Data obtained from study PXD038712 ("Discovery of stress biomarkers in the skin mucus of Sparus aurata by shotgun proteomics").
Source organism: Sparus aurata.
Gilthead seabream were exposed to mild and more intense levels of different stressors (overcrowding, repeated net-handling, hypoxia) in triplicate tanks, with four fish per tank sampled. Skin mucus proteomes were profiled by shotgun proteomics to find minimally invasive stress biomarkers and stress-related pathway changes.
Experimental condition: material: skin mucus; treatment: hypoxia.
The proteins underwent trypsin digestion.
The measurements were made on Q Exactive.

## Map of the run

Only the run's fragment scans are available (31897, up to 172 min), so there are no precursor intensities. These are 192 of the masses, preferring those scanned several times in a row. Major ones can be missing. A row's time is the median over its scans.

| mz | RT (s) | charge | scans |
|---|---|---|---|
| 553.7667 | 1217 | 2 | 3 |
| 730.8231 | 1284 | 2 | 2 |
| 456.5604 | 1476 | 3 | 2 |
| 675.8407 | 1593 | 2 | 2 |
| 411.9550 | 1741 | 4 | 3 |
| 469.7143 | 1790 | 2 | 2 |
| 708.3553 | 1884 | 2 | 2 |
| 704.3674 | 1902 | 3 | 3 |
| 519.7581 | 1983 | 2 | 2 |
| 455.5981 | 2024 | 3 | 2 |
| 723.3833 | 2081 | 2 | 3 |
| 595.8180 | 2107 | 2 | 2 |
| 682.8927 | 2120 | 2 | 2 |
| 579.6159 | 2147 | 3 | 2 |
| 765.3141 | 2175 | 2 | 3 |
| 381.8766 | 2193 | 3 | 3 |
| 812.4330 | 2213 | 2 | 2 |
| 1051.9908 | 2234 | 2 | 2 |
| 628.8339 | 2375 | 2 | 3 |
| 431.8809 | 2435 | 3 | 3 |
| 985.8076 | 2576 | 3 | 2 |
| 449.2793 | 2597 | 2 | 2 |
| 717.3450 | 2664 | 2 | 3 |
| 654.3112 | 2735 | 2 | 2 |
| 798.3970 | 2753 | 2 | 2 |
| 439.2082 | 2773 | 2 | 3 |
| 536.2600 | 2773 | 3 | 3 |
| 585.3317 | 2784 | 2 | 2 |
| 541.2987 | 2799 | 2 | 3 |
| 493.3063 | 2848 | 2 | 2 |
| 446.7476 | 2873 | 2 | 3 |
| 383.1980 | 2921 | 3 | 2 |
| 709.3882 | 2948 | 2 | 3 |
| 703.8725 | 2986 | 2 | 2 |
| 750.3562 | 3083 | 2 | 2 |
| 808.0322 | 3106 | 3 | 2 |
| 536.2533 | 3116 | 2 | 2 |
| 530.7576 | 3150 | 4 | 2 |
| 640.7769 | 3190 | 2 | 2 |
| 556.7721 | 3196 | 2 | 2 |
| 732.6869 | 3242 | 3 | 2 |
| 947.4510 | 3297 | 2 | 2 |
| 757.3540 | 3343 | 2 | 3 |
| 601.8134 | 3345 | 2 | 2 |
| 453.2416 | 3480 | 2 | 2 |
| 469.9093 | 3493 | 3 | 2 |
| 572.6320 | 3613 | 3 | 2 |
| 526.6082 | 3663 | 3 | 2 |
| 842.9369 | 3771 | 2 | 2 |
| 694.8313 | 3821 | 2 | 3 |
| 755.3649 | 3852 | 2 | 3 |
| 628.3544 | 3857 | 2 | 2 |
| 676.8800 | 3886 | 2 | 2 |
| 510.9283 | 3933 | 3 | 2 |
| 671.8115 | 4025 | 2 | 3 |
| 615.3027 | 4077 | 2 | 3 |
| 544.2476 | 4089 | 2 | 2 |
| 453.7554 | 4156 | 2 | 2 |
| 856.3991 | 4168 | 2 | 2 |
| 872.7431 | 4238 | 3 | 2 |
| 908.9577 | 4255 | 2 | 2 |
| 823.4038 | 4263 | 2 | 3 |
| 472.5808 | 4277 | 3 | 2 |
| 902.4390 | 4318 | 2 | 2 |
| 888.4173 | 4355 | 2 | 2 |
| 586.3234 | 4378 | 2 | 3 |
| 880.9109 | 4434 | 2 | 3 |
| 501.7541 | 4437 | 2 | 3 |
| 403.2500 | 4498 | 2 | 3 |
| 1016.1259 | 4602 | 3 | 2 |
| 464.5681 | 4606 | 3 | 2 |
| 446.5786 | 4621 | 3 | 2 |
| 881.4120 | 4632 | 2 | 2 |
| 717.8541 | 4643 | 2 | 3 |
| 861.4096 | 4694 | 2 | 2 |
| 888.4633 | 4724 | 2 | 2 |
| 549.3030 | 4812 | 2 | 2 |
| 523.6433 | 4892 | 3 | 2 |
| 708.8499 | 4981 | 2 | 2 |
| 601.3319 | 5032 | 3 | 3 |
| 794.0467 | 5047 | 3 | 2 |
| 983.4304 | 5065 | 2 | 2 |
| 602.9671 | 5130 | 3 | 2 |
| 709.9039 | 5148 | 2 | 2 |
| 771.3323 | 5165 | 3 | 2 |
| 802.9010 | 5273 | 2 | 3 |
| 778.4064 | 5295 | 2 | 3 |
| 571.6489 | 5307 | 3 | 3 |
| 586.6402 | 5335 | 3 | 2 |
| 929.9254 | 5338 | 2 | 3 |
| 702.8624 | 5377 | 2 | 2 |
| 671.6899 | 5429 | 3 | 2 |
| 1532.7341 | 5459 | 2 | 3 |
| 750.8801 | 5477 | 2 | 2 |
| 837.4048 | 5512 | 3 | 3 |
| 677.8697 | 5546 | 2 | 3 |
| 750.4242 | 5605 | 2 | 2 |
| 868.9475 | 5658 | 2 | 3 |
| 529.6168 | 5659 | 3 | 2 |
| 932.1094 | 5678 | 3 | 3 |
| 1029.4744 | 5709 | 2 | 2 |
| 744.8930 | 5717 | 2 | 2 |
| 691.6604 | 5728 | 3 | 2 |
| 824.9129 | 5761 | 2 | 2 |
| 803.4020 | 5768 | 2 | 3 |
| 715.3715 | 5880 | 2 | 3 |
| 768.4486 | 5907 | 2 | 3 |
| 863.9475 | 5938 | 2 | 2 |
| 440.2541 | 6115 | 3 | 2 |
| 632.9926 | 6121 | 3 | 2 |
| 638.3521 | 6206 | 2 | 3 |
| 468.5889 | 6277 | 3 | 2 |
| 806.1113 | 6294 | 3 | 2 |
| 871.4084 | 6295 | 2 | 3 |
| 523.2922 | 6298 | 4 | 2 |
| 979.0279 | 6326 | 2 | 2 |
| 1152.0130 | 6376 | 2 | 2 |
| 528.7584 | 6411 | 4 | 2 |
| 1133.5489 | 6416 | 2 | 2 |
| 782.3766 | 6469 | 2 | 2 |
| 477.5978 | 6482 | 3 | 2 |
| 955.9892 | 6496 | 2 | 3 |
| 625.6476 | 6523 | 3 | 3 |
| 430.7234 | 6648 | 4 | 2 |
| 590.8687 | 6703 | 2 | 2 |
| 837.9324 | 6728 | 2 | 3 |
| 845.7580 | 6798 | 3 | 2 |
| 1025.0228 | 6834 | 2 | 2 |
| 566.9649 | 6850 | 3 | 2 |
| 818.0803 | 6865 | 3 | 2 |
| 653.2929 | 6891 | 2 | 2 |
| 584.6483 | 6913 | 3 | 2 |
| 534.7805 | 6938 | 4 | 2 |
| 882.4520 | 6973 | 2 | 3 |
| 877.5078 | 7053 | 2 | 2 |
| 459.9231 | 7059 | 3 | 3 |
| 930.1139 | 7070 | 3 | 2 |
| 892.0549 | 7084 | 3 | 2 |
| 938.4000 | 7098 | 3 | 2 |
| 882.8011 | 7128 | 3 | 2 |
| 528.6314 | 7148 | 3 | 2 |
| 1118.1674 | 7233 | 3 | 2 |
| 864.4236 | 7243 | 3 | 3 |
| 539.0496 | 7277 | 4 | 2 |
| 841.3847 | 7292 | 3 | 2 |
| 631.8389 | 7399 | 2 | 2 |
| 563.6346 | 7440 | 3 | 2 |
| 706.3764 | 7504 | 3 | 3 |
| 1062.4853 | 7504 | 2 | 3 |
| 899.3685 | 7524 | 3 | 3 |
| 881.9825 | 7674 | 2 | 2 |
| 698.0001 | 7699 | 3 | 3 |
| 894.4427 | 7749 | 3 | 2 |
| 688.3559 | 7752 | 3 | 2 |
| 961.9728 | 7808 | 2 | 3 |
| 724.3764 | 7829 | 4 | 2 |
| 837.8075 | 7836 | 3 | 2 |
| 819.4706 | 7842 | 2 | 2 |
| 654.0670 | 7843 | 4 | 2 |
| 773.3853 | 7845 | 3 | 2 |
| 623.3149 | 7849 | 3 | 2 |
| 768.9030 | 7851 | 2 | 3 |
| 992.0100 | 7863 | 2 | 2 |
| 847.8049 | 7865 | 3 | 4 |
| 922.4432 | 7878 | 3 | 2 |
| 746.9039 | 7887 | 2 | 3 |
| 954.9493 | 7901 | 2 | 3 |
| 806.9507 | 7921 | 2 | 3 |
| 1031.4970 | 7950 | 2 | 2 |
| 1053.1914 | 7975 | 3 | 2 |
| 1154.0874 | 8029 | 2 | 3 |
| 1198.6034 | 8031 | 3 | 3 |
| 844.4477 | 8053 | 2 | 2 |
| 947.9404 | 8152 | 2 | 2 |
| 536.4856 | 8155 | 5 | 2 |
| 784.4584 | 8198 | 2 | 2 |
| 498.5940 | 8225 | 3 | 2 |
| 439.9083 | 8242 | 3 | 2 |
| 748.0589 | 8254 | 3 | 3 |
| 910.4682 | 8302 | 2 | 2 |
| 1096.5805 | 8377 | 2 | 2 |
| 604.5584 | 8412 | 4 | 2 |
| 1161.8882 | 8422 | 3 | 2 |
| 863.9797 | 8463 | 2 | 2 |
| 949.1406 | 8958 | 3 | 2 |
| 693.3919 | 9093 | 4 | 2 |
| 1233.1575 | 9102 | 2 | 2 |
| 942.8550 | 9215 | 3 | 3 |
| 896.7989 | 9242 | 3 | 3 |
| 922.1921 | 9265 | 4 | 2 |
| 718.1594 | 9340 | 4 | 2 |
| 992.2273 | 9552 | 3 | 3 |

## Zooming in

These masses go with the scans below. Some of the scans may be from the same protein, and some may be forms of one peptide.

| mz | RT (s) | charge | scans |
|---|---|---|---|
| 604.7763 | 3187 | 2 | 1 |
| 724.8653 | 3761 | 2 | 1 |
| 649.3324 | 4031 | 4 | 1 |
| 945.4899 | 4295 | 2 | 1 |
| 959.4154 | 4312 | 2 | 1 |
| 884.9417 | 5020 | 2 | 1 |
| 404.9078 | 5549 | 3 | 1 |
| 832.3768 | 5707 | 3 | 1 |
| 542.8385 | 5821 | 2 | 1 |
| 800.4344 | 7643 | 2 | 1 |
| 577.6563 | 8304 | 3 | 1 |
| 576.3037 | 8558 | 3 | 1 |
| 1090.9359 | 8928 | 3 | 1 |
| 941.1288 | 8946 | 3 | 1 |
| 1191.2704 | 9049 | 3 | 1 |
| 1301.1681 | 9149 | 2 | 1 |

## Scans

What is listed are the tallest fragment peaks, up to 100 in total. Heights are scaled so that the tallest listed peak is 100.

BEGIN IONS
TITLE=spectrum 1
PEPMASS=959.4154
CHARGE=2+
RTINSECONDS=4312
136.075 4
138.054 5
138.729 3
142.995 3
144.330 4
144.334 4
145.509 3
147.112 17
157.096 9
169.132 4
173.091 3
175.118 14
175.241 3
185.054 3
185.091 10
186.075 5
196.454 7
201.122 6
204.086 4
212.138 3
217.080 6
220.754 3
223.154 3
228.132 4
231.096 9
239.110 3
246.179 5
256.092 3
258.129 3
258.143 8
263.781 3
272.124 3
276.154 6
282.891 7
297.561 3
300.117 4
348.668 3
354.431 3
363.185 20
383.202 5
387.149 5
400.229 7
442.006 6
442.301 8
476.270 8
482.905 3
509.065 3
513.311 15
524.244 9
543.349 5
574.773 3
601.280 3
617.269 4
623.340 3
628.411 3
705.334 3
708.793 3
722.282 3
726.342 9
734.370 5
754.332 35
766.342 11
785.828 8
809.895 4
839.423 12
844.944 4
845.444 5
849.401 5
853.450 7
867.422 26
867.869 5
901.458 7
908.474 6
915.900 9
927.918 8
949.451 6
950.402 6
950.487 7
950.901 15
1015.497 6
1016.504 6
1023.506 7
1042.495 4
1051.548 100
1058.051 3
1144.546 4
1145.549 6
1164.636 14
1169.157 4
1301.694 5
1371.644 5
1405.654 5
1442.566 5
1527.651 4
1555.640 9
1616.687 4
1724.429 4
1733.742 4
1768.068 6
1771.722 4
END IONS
Proposed peptides:
1. SPSDC(+57.02)SNFDREFLSEK: 99%
Protein: Protein kinase C (PRKCD, A0A671V8W0)
Assignments:
  147.11 y1
  157.10 a2
  185.09 b2
  258.14 y2-H2O
  272.12 b3
  276.15 y2
  300.12 PSD internal
  363.19 y3
  387.15 b4
  476.27 y4
  623.34 y5
  734.37 y6-H2O
  766.34 y12++
  908.47 y7
  915.90 y15++
  950.40 parent-H2O++
  950.90 parent-NH3++
  1023.51 y8
  1371.64 y11
  1442.57 b12
  1527.65 a13
  1555.64 b13
  1733.74 y14
  1771.72 b15

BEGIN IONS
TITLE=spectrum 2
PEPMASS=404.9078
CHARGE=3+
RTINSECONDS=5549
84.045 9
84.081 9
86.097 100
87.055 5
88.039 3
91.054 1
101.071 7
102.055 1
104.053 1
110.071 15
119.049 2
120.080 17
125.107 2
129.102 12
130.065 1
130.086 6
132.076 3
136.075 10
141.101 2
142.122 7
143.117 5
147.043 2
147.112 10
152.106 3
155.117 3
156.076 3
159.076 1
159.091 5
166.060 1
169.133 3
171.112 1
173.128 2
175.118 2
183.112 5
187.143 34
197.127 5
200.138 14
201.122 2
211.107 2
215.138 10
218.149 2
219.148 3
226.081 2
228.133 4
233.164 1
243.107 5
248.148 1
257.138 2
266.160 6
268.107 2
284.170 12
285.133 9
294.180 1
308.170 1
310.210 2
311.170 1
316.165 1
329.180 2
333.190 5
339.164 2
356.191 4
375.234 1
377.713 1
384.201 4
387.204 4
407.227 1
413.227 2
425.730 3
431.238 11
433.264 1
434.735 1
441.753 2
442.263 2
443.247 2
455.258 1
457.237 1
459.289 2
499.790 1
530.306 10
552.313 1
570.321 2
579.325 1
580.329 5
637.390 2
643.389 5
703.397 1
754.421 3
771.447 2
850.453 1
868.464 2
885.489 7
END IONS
Proposed peptides:
1. LTLNQLVFHK: 99%
Protein: Protein kinase C (PRKCD, A0A671V8W0)
Assignments:
  84.05 Imm-Q-NH3
  84.08 Imm-K-NH3
  86.10 Imm-L/I
  87.06 Imm-N
  101.07 Imm-Q
  110.07 Imm-H
  120.08 Imm-F
  129.10 y1-H2O
  130.09 y1-NH3
  147.11 y1
  187.14 a2
  197.13 b2-H2O
  200.14 LN-CO internal
  215.14 b2
  228.13 LN internal
  243.11 NQ internal
  257.14 FH-CO internal
  266.16 y2-H2O
  284.17 y2
  285.13 FH internal
  310.21 b3-H2O
  311.17 TLN-H2O internal
  329.18 TLN internal
  356.19 LNQ internal
  377.71 y6-NH3++
  384.20 VFH internal
  413.23 y3-H2O
  431.24 y3
  434.74 y7-NH3++
  442.26 b4
  443.25 y7++
  455.26 NQLV internal
  457.24 TLNQ internal
  499.79 y8++
  530.31 y4
  552.31 b5-H2O
  570.32 b5
  643.39 y5
  754.42 y6-NH3
  771.45 y6
  868.46 y7-NH3
  885.49 y7

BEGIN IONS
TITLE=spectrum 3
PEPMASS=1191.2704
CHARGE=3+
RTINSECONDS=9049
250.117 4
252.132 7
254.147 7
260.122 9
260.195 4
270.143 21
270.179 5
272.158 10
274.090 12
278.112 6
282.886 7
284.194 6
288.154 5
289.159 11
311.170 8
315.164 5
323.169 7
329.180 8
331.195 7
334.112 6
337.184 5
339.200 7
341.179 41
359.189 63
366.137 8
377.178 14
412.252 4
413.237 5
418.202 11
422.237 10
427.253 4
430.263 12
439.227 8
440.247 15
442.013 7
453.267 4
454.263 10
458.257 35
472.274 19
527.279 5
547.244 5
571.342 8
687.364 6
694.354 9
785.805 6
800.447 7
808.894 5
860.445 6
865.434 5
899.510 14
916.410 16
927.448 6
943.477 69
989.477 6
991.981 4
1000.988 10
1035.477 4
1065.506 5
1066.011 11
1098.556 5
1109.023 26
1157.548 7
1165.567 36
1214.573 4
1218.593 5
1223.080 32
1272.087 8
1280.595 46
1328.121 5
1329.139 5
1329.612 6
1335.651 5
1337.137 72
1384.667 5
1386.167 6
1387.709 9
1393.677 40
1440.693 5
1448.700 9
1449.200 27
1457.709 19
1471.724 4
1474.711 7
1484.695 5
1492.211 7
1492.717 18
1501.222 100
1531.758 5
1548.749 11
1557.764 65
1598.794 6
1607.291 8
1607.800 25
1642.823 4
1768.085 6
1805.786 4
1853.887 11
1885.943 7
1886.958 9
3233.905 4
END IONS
Proposed peptides:
1. VSTAVISQLLDDLSEDGVLNDLERESILEENR: 99%
Protein: CARD domain-containing protein (A0A671UWN0)
Assignments:
  254.15 TAV-H2O internal
  260.12 STA internal
  270.14 b3-H2O
  270.18 GVL internal
  272.16 TAV internal
  284.19 AVI internal
  288.15 b3
  289.16 y2
  311.17 ISQ-H2O internal
  329.18 ISQ internal
  331.20 a4
  341.18 b4-H2O
  359.19 b4
  418.20 y3
  430.26 a5
  440.25 b5-H2O
  458.26 b5
  547.24 y4
  571.34 b6
  694.35 y11++
  808.89 y13++
  860.45 y7
  865.43 y14++
  899.51 b9
  943.48 y16++
  989.48 y8
  991.98 y17-H2O++
  1000.99 y17++
  1065.51 y18++
  1066.01 y18++ M+1
  1109.02 y19++
  1165.57 y20++
  1214.57 y21-NH3++
  1223.08 y21++
  1272.09 y22-NH3++
  1280.60 y22++
  1328.12 y23-H2O++
  1337.14 y23++
  1384.67 y24-H2O++
  1387.71 y11
  1393.68 y24++
  1448.70 y25-H2O++
  1449.20 y25-NH3++
  1457.71 y25++
  1492.21 y26-H2O++
  1492.72 y26-NH3++
  1501.22 y26++
  1548.75 y27-H2O++
  1557.76 y27++
  1607.29 y28++
  1607.80 y28++ M+1
  1642.82 y29++
  1885.94 y16
  1886.96 y16 M+1

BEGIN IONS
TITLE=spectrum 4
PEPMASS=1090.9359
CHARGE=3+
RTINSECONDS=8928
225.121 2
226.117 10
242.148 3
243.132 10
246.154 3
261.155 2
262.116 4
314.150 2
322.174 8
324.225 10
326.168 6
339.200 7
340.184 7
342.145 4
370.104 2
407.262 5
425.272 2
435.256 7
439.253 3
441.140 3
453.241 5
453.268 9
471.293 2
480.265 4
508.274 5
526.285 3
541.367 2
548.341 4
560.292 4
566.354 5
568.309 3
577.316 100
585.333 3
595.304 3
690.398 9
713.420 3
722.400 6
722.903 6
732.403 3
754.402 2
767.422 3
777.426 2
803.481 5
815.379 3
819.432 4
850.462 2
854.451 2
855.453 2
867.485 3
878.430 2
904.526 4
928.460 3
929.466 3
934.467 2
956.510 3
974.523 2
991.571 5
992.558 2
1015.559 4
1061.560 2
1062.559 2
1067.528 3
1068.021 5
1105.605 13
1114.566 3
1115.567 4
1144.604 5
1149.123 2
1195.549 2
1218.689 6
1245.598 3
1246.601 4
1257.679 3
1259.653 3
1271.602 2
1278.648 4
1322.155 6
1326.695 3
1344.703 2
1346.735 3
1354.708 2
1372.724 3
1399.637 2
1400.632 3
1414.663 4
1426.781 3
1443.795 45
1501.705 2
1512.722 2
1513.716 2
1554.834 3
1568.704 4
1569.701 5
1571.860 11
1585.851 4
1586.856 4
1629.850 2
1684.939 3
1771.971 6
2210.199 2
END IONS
Proposed peptides:
1. ELPLLFNFSPVELSIQPQLNSTLIPPHAR: 99%
Protein: [tau protein] kinase (GSK3A, A0A671W930)
Assignments:
  225.12 b2-H2O
  226.12 QP internal
  242.15 IQ internal
  243.13 b2
  246.15 y2
  261.16 LF internal
  262.12 FN internal
  322.17 b3-H2O
  324.23 LPL internal
  326.17 PVE internal
  339.20 IQP internal
  340.18 b3
  425.27 a4
  435.26 b4-H2O
  439.25 PVEL internal
  453.24 PQLN internal
  453.27 b4
  471.29 PLLF internal
  480.27 y4
  526.29 PVELS internal
  548.34 b5-H2O
  560.29 y5-NH3
  566.35 b5
  577.32 y5
  585.33 PLLFN internal
  690.40 y6
  713.42 b6
  722.40 y13++
  722.90 y13++ M+1
  732.40 PLLFNF internal
  777.43 y14-H2O++
  803.48 y7
  904.53 y8
  956.51 b8-H2O
  974.52 b8
  991.57 y9
  1061.56 b9
  1062.56 b9 M+1
  1105.61 y10
  1149.12 y21++
  1218.69 y11
  1257.68 b11
  1344.70 y24-NH3++
  1346.74 y12
  1426.78 y13-NH3
  1443.80 y13
  1554.83 y14-NH3
  1571.86 y14
  1684.94 y15
  1771.97 y16
  2210.20 y20

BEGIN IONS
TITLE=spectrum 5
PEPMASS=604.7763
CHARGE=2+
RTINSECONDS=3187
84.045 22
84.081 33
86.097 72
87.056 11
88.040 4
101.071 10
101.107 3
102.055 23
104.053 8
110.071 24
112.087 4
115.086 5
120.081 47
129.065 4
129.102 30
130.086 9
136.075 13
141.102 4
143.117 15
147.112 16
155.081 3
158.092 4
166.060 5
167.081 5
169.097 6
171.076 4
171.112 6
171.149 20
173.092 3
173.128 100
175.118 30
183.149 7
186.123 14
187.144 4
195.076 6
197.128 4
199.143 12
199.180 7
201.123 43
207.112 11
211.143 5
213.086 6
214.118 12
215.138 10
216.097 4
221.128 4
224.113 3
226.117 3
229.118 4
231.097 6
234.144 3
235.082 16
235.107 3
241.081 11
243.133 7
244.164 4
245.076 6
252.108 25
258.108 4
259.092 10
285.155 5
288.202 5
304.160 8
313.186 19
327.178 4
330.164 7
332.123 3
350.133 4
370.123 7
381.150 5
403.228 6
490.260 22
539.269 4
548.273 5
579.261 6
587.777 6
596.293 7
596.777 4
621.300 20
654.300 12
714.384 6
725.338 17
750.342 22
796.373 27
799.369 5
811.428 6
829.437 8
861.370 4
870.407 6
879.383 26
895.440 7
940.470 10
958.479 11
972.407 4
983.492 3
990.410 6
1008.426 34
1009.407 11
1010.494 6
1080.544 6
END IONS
Proposed peptides:
1. SLEEEMSVER: 99%
Protein: Synaptojanin-1 (SYNJ1, A0A671WL57)
Assignments:
  84.05 Imm-E-H2O
  86.10 Imm-L/I
  102.06 Imm-E
  104.05 Imm-M
  112.09 Imm-R-NH3
  158.09 y1-NH3
  173.13 a2
  175.12 y1
  201.12 b2
  304.16 y2
  330.16 b3
  403.23 y3
  490.26 y4
  621.30 y5
  750.34 y6
  861.37 y7-H2O
  879.38 y7
  990.41 y8-H2O
  1008.43 y8

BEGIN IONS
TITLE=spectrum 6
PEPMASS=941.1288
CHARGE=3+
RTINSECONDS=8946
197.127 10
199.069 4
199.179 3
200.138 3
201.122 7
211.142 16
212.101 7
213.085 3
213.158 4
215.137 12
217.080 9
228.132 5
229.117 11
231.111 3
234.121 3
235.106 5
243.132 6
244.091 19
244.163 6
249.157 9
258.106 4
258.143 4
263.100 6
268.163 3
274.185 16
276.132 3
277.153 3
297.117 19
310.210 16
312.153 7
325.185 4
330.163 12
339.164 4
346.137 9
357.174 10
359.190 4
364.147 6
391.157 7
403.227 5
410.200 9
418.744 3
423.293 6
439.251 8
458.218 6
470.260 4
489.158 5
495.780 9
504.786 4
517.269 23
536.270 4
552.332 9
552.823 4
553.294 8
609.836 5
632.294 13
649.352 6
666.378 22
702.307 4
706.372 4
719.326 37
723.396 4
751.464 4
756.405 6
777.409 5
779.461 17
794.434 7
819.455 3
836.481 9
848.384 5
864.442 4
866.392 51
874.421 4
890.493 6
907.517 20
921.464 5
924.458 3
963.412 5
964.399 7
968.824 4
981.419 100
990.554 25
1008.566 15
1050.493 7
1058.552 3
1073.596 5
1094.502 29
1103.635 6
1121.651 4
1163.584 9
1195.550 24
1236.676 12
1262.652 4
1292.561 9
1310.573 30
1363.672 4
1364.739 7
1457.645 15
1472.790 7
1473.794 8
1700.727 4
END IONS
Proposed peptides:
1. IPVLENLGATLDQFDTIDFSDNEVR: 90%
Protein: Small nuclear ribonucleoprotein polypeptide A' (SNRPA1, A0A671UBW3)
Assignments:
  197.13 PV internal
  199.07 DT-H2O internal
  200.14 NL-CO internal
  201.12 LD-CO internal
  211.14 b2
  213.16 VL internal
  215.14 TL internal
  217.08 DT internal
  228.13 NL internal
  229.12 LD internal
  235.11 FS internal
  243.13 LE internal
  244.09 EN internal
  263.10 FD internal
  274.19 y2
  276.13 QF internal
  310.21 b3
  312.15 TLD-H2O internal
  330.16 TLD internal
  339.16 LEN-H2O internal
  346.14 FDT-H2O internal
  357.17 LEN internal
  364.15 FDT internal
  391.16 DQF internal
  403.23 y3
  423.29 b4
  439.25 PVLE internal
  458.22 TLDQ internal
  470.26 LENL internal
  517.27 y4
  552.33 b5
  553.29 PVLEN internal
  632.29 y5
  649.35 b6-NH3
  666.38 b6
  719.33 y6
  751.46 a7
  779.46 b7
  819.46 b8-NH3
  836.48 b8
  848.38 y7-H2O
  866.39 y7
  890.49 b9-NH3
  907.52 b9
  963.41 y8-H2O
  964.40 y8-NH3
  981.42 y8
  990.55 b10-H2O
  1008.57 b10
  1094.50 y9
  1103.64 b11-H2O
  1121.65 b11
  1195.55 y10
  1236.68 b12
  1292.56 y11-H2O
  1310.57 y11
  1364.74 b13
  1457.65 y12
  1700.73 y14

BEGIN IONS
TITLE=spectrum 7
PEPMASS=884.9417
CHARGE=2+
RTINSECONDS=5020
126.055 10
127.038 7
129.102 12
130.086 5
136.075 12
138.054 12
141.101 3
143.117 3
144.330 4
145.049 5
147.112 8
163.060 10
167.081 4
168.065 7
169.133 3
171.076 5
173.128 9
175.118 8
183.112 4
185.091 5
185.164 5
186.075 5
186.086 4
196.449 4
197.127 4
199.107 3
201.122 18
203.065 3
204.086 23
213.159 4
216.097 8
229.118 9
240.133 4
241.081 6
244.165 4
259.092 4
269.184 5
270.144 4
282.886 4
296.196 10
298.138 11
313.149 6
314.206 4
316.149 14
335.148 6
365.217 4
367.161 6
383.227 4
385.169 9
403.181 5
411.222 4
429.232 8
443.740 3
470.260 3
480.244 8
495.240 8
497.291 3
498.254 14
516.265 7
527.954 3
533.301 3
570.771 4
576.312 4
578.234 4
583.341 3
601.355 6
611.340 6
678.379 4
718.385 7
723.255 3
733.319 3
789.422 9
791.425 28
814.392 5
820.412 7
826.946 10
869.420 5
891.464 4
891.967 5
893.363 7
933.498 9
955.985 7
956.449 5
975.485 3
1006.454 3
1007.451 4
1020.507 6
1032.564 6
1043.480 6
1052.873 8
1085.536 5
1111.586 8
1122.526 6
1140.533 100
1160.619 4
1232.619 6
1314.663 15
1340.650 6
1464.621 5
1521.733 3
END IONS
Proposed peptides:
1. LSLDSLPSSSSSLSSSSK: 99%
Protein: Bridge-like lipid transfer protein family member 3B (BLTP3B, A0A671VSM0)
Assignments:
  129.10 y1-H2O
  130.09 y1-NH3
  147.11 y1
  173.13 a2
  183.11 b2-H2O
  201.12 b2
  296.20 b3-H2O
  298.14 SLD-H2O internal
  314.21 b3
  316.15 SLD internal
  403.18 SLDS internal
  411.22 b4-H2O
  429.23 b4
  495.24 y5
  498.25 b5-H2O
  516.27 b5
  570.77 y12++
  611.34 b6-H2O
  869.42 y9
  956.45 y10
  1043.48 y11
  1122.53 y12-H2O
  1140.53 y12
  1340.65 y14

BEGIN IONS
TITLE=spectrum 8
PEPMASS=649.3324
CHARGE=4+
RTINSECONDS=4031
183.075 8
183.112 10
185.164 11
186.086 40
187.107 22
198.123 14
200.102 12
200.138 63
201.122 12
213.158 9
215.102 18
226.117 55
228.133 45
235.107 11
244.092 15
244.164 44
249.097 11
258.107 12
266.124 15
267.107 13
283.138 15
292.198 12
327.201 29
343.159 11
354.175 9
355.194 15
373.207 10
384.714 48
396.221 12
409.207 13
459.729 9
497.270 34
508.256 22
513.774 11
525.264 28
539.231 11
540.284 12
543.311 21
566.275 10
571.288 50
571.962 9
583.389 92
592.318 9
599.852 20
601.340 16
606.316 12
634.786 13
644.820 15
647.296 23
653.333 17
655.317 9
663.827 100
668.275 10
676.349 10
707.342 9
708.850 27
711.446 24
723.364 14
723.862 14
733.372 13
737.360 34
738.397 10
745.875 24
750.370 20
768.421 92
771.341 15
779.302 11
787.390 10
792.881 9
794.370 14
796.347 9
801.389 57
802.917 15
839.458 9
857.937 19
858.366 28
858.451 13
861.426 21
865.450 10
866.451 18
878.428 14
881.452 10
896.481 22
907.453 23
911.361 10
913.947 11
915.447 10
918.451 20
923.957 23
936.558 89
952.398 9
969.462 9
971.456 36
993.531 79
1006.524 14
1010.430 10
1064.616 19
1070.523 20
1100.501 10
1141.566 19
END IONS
Proposed peptides:
1. GQPTRPSHGPPVDFQPGAPQGIEPK: 99%
Protein: Synaptojanin-1 (SYNJ1, A0A671WL57)
Assignments:
  186.09 b2
  187.11 y3++
  226.12 PGA internal
  244.16 y2
  283.14 b3
  354.18 b7-NH3++
  355.19 y3-H2O
  373.21 y3
  384.71 y7++
  396.22 PQGI internal
  409.21 PPVD internal
  459.73 b9++
  497.27 y10++
  508.26 b10++
  525.26 PQGIE internal
  540.28 b5
  543.31 y5
  606.32 b12++
  653.33 y19+++
  655.32 b13-NH3++
  663.83 b13++
  676.35 PTRPSH internal
  707.34 b7-NH3
  733.37 y14-NH3++
  737.36 b14++
  768.42 y7
  792.88 b15-NH3++
  801.39 b15++
  839.46 y8
  861.43 b8
  878.43 b17++
  896.48 y9
  913.95 b18++
  918.45 b9
  993.53 y10

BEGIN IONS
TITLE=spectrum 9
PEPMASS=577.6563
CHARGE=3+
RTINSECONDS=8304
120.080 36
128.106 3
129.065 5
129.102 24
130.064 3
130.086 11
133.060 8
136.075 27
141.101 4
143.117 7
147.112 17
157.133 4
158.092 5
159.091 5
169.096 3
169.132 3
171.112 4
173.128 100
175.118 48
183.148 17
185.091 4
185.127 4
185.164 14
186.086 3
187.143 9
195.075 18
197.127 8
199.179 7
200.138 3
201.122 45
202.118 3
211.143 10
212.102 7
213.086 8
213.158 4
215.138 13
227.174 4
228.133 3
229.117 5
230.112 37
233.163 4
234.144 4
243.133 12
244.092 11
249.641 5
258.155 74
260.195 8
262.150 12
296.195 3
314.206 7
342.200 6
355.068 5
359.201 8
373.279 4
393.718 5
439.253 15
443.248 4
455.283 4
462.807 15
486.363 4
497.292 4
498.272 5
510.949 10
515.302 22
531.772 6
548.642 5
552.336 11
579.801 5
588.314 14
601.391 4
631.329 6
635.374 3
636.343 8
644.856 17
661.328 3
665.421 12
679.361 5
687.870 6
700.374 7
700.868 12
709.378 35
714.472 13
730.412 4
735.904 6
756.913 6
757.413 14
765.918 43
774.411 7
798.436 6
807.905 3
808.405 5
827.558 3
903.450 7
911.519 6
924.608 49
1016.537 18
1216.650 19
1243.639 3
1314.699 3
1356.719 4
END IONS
Proposed peptides:
1. SLLELLFERDPSRR: 99%
Protein: Protein kinase C (PRKCD, A0A671V8W0)
Assignments:
  120.08 Imm-F
  158.09 y1-NH3
  173.13 a2
  175.12 y1
  185.09 PS internal
  199.18 LL-CO internal
  201.12 b2
  213.09 DP internal
  215.14 LE-CO internal
  227.17 LL internal
  243.13 LE internal
  249.64 y4-NH3++
  258.16 y4++
  296.20 b3-H2O
  314.21 b3
  393.72 y6++
  443.25 b4
  497.29 y4-H2O
  498.27 y4-NH3
  510.95 y12+++
  515.30 y4
  531.77 y8++
  548.64 y13+++
  579.80 y9-NH3++
  588.31 y9++
  636.34 y10-NH3++
  644.86 y10++
  700.37 y11-H2O++
  700.87 b12++
  709.38 y11++
  756.91 y12-H2O++
  765.92 y12++
  1216.65 b10

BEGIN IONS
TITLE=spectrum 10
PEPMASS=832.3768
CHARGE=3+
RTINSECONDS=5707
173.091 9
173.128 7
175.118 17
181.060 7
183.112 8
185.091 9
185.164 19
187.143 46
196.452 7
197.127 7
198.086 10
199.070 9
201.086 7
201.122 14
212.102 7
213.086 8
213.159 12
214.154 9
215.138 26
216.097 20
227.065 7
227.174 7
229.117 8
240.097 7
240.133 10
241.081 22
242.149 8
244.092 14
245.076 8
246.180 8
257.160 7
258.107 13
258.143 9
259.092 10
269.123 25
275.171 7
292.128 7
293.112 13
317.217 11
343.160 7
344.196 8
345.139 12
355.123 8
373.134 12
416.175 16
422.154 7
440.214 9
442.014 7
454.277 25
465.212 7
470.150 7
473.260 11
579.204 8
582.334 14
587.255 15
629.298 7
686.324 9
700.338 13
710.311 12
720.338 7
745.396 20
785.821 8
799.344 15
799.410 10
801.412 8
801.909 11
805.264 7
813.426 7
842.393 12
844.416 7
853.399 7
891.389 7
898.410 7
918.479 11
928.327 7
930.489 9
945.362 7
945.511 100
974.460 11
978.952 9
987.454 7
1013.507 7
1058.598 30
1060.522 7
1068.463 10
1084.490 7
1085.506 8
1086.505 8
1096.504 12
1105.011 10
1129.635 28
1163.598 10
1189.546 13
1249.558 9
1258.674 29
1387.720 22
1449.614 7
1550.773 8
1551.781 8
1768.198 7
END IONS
Proposed peptides:
1. ASQEDQDGNYEEAILSYQHAVK: 90%
Protein: vesicle-fusing ATPase (VPS4B, A0A671YY05)
Assignments:
  246.18 y2
  269.12 b3-H2O
  317.22 y3
  345.14 SQE internal
  355.12 QED-H2O internal
  373.13 QED internal
  416.18 b4
  422.15 YEE internal
  454.28 y4
  473.26 y8++
  582.33 y5
  745.40 y6
  928.33 b9-NH3
  945.36 b9
  945.51 y8
  974.46 y17-NH3++
  1058.60 y9
  1105.01 y19++
  1129.64 y10
  1258.67 y11
  1387.72 y12
  1550.77 y13
  1551.78 y13 M+1

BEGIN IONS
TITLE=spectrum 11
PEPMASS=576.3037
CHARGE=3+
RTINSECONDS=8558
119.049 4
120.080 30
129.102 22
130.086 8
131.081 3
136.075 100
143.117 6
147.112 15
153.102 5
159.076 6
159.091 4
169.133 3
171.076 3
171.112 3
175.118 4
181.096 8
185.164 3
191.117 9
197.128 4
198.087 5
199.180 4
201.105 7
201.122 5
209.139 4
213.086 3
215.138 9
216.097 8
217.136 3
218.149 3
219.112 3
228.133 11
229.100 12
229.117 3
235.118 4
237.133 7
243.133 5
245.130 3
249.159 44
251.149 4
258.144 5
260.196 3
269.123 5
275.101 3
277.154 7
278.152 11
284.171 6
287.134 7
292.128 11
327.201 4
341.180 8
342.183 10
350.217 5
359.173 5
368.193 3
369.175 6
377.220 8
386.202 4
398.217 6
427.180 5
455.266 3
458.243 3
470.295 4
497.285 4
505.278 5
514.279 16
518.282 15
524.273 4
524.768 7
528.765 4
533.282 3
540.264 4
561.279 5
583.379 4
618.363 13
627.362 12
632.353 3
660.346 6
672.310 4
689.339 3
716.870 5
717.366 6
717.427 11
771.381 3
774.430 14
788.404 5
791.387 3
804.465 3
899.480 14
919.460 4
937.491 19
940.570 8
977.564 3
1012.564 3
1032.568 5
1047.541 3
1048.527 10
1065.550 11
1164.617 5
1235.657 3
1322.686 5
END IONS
Proposed peptides:
1. LYQSAVQYFLHVMK: 99%
Protein: vesicle-fusing ATPase (VPS4B, A0A671YY05)
Assignments:
  120.08 Imm-F
  129.10 y1-H2O
  130.09 y1-NH3
  131.08 SA-CO internal
  136.08 Imm-Y
  143.12 AV-CO internal
  147.11 y1
  159.08 SA internal
  171.11 AV internal
  198.09 QS-H2O internal
  209.14 HV-CO internal
  216.10 QS internal
  228.13 VQ internal
  237.13 HV internal
  249.16 a2
  251.15 LH internal
  258.14 SAV internal
  269.12 QSA-H2O internal
  277.15 b2
  278.15 y2
  287.13 QSA internal
  292.13 YQ internal
  350.22 LHV internal
  377.22 y3
  386.20 QSAV internal
  398.22 FLH internal
  497.29 FLHV internal
  514.28 y4
  524.77 y8-NH3++
  533.28 y8++
  561.28 YFLH internal
  627.36 y5
  716.87 b12-NH3++
  717.37 y12-NH3++
  774.43 y6
  937.49 y7
  1048.53 y8-NH3
  1065.55 y8
  1164.62 y9
  1235.66 y10
  1322.69 y11

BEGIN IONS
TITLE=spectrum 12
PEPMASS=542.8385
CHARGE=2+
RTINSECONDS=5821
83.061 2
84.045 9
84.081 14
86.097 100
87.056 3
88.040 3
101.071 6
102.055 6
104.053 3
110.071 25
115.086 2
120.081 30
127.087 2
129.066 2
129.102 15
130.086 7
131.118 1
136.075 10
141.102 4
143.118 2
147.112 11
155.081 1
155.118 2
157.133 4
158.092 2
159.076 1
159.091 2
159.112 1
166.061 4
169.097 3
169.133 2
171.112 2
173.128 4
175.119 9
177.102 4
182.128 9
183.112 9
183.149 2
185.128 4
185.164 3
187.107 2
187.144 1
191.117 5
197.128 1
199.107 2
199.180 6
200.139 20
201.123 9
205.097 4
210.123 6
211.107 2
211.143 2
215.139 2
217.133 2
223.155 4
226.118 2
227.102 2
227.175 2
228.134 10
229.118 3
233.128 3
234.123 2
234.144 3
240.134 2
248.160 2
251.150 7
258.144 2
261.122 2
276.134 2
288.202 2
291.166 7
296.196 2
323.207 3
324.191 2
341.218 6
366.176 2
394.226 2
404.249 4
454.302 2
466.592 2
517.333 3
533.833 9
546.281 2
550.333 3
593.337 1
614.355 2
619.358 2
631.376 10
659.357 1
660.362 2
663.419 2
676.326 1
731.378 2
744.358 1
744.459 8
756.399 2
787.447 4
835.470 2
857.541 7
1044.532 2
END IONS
Proposed peptides:
1. QVIINLLGSK: 99%
Protein: Synaptojanin-1 (SYNJ1, A0A671WL57)
Assignments:
  84.05 Imm-Q-NH3
  84.08 Imm-K-NH3
  86.10 Imm-L/I
  87.06 Imm-N
  101.07 a1
  129.10 y1-H2O
  130.09 y1-NH3
  143.12 LG-CO internal
  147.11 y1
  171.11 LG internal
  199.18 II-CO internal
  200.14 a2
  210.12 b2-H2O
  211.11 b2-NH3
  227.18 II internal
  228.13 b2
  234.14 y2
  240.13 LGS-H2O internal
  258.14 LGS internal
  291.17 y3
  323.21 b3-H2O
  324.19 b3-NH3
  341.22 b3
  404.25 y4
  454.30 b4
  517.33 y5
  533.83 parent-H2O++
  550.33 b5-H2O
  614.36 y6-NH3
  631.38 y6
  663.42 b6-H2O
  744.46 y7
  857.54 y8

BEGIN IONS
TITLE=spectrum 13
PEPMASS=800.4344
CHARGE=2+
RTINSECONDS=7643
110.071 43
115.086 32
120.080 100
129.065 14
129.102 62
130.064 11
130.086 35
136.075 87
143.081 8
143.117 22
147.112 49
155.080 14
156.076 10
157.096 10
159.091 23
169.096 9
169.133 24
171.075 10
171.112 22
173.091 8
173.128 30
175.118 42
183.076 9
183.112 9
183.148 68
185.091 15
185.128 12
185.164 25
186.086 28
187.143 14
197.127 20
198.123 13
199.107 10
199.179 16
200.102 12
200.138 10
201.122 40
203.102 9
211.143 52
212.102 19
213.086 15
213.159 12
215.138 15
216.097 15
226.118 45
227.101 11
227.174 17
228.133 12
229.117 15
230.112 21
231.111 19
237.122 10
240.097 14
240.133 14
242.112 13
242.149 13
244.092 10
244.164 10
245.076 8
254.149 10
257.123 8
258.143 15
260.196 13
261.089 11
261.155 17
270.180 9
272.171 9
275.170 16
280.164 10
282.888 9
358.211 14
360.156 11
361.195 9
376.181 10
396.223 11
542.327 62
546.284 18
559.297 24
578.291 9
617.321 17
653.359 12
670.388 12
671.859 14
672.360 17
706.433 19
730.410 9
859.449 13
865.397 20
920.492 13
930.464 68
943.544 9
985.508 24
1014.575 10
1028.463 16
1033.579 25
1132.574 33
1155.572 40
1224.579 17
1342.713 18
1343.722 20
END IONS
Proposed peptides:
1. GSIPLFWEQPGIQK: 90%
Protein: a variant or close relative of Synaptojanin-1 (SYNJ1, A0A671WL57)
Assignments:
  120.08 Imm-F
  129.10 y1-H2O
  130.09 y1-NH3
  147.11 y1
  159.09 Imm-W
  240.13 b3-H2O
  258.14 b3
  275.17 y2
  358.21 PLF internal
  396.22 QPGI internal
  542.33 y5
  653.36 y6-NH3
  670.39 y6
  671.86 y11++
  672.36 y11++ M+1
  930.46 b8
  985.51 y8
  1132.57 y9
  1155.57 b10
  1342.71 y11
  1343.72 y11 M+1

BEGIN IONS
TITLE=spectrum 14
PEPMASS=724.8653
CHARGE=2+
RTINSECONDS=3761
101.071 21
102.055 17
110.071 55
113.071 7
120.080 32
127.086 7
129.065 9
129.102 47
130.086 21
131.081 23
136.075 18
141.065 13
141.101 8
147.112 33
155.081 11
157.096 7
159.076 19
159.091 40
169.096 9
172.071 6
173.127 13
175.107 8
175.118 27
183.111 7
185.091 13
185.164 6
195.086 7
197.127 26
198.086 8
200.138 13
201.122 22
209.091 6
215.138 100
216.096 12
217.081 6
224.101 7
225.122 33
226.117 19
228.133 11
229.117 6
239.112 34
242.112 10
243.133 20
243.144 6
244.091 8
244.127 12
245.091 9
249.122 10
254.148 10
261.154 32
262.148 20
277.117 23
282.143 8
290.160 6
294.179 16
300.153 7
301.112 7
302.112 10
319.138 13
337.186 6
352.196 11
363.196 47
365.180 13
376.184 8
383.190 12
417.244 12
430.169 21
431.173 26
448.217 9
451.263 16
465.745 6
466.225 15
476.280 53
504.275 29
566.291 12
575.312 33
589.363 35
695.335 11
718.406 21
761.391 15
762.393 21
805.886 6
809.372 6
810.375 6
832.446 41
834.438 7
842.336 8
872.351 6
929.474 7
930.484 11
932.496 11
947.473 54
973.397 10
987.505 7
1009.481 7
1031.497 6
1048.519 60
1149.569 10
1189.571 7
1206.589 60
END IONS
Proposed peptides:
1. ELGTTDNEILTSR: 99%
Protein: Polyribonucleotide nucleotidyltransferase 1, mitochondrial (PNPT1, A0A671Y2Y6)
Assignments:
  102.06 a1
  175.12 y1
  215.14 a2
  225.12 b2-H2O
  243.13 b2
  262.15 y2
  282.14 b3-H2O
  300.15 b3
  363.20 y3
  383.19 b4-H2O
  476.28 y4
  589.36 y5
  718.41 y6
  832.45 y7
  947.47 y8
  1031.50 y9-NH3
  1048.52 y9
  1149.57 y10
  1189.57 y11-NH3
  1206.59 y11

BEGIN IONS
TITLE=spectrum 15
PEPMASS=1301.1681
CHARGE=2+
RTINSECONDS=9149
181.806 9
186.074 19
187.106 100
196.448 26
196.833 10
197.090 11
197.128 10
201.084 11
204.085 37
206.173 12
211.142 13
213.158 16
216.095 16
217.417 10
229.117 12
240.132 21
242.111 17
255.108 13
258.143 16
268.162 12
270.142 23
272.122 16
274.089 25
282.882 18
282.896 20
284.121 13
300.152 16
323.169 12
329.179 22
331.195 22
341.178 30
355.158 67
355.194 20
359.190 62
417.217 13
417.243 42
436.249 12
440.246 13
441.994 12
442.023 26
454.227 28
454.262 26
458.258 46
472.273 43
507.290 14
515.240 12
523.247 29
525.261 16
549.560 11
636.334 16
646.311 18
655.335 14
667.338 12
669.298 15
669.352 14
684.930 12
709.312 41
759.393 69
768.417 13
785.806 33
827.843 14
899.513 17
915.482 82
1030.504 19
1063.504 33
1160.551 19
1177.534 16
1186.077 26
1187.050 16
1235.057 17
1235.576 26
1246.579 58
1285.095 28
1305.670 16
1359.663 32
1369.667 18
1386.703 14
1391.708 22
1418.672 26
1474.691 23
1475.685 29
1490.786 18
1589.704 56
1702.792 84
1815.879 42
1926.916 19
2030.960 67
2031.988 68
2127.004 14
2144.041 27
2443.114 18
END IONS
Relative to scan 3, the neutral mass is about 970.47 Da lighter. Shared peaks include scan 3's b4, b5 and b9. Shifted by that mass: scan 3's y11 to 417.24 (y3 here), y16 to 915.48 (y8 here).
Proposed peptides:
1. VSTAVISQLLDDLSEDGVLNDLER: 98%
Protein: CARD domain-containing protein (A0A671UWN0)
Assignments:
  187.11 b2
  213.16 VI internal
  216.10 SQ internal
  229.12 LD internal
  270.14 b3-H2O
  272.12 DGV internal
  329.18 ISQ internal
  331.20 a4
  341.18 b4-H2O
  359.19 b4
  417.24 y3
  440.25 b5-H2O
  458.26 b5
  515.24 y4-NH3
  646.31 y5
  759.39 y6
  768.42 b8-H2O
  899.51 b9
  915.48 y8
  1030.50 y9
  1246.58 y11
  1359.66 y12
  1474.69 y13
  1475.69 y13 M+1
  1589.70 y14
  1702.79 y15
  1815.88 y16
  1926.92 y17-NH3
  2030.96 y18
  2144.04 y19

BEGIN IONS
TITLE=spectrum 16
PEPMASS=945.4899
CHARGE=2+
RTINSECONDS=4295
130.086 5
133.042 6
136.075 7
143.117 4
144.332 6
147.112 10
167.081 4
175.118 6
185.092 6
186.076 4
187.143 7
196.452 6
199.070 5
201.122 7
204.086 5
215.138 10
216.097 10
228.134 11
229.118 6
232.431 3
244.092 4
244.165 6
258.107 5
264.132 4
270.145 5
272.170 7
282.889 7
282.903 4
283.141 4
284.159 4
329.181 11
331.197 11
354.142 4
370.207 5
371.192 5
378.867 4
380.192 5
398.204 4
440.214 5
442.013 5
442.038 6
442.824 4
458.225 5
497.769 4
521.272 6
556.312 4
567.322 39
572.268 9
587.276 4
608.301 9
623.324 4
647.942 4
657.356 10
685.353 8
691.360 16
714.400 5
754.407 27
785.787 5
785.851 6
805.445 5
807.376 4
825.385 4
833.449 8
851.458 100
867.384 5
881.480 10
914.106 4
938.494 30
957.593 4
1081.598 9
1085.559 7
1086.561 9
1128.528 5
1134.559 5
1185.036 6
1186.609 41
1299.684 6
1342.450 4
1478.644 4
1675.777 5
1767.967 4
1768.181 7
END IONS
Proposed peptides:
1. INTSSSITFSPPPTQSPK isolated at M+1: 99%
Protein: Bridge-like lipid transfer protein family member 3B (BLTP3B, A0A671VSM0)
Assignments:
  130.09 y1-NH3
  147.11 y1
  167.08 SP-H2O internal
  185.09 SP internal
  187.14 IT-CO internal
  201.12 SI internal
  215.14 IT internal
  216.10 NT internal
  228.13 b2
  244.17 y2
  329.18 b3
  331.20 y3
  398.20 b4-H2O
  521.27 PPPTQ internal
  572.27 b6-H2O
  608.30 PPPTQS internal
  657.36 y6
  685.35 b7-H2O
  754.41 y7
  833.45 y8-H2O
  851.46 y8
  938.49 y9
  1085.56 y10
  1086.56 y10 M+1
  1186.61 y11
  1299.68 y12

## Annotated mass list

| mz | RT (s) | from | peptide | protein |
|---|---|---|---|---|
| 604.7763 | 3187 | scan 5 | SLEEEMSVER | SYNJ1 |
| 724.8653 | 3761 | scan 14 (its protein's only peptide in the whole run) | ELGTTDNEILTSR | PNPT1 (rests on one peptide) |
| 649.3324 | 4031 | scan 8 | GQPTRPSHGPPVDFQPGAPQGIEPK | SYNJ1 |
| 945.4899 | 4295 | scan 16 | INTSSSITFSPPPTQSPK isolated at M+1 | BLTP3B |
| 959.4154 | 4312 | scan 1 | SPSDC(+57.02)SNFDREFLSEK | PRKCD |
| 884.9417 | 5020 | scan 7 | LSLDSLPSSSSSLSSSSK | BLTP3B |
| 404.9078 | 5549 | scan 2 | LTLNQLVFHK | PRKCD |
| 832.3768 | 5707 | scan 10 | ASQEDQDGNYEEAILSYQHAVK | VPS4B |
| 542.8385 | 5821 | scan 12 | QVIINLLGSK | SYNJ1 |
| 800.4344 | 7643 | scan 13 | GSIPLFWEQPGIQK | a variant or close relative of SYNJ1 |
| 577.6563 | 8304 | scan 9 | SLLELLFERDPSRR | PRKCD |
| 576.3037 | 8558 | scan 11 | LYQSAVQYFLHVMK | VPS4B |
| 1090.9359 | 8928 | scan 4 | ELPLLFNFSPVELSIQPQLNSTLIPPHAR | GSK3A |
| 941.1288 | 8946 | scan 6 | IPVLENLGATLDQFDTIDFSDNEVR | SNRPA1 |
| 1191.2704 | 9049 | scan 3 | VSTAVISQLLDDLSEDGVLNDLERESILEENR | CARD domain-containing protein (A0A671UWN0) |
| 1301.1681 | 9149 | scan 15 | VSTAVISQLLDDLSEDGVLNDLER | CARD domain-containing protein (A0A671UWN0) |

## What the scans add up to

- Scans 1, 2 and 9: 3 peptides of Protein kinase C (PRKCD, A0A671V8W0). These scans cover residues 357-366, 590-603 and 639-654 of its 689 residues.
- Scans 3 and 15: 2 peptides of CARD domain-containing protein (A0A671UWN0). These scans cover residues 17-48 of its 95 residues.
- Scans 5, 8, 12 and 13: 4 peptides of Synaptojanin-1 (SYNJ1, A0A671WL57) or of its close relatives.
- Scans 7 and 16: 2 peptides of Bridge-like lipid transfer protein family member 3B (BLTP3B, A0A671VSM0). These scans cover residues 474-491 and 838-855 of its 1493 residues.
- Scans 10 and 11: 2 peptides of vesicle-fusing ATPase (VPS4B, A0A671YY05). These scans cover residues 21-42 and 119-132 of its 525 residues.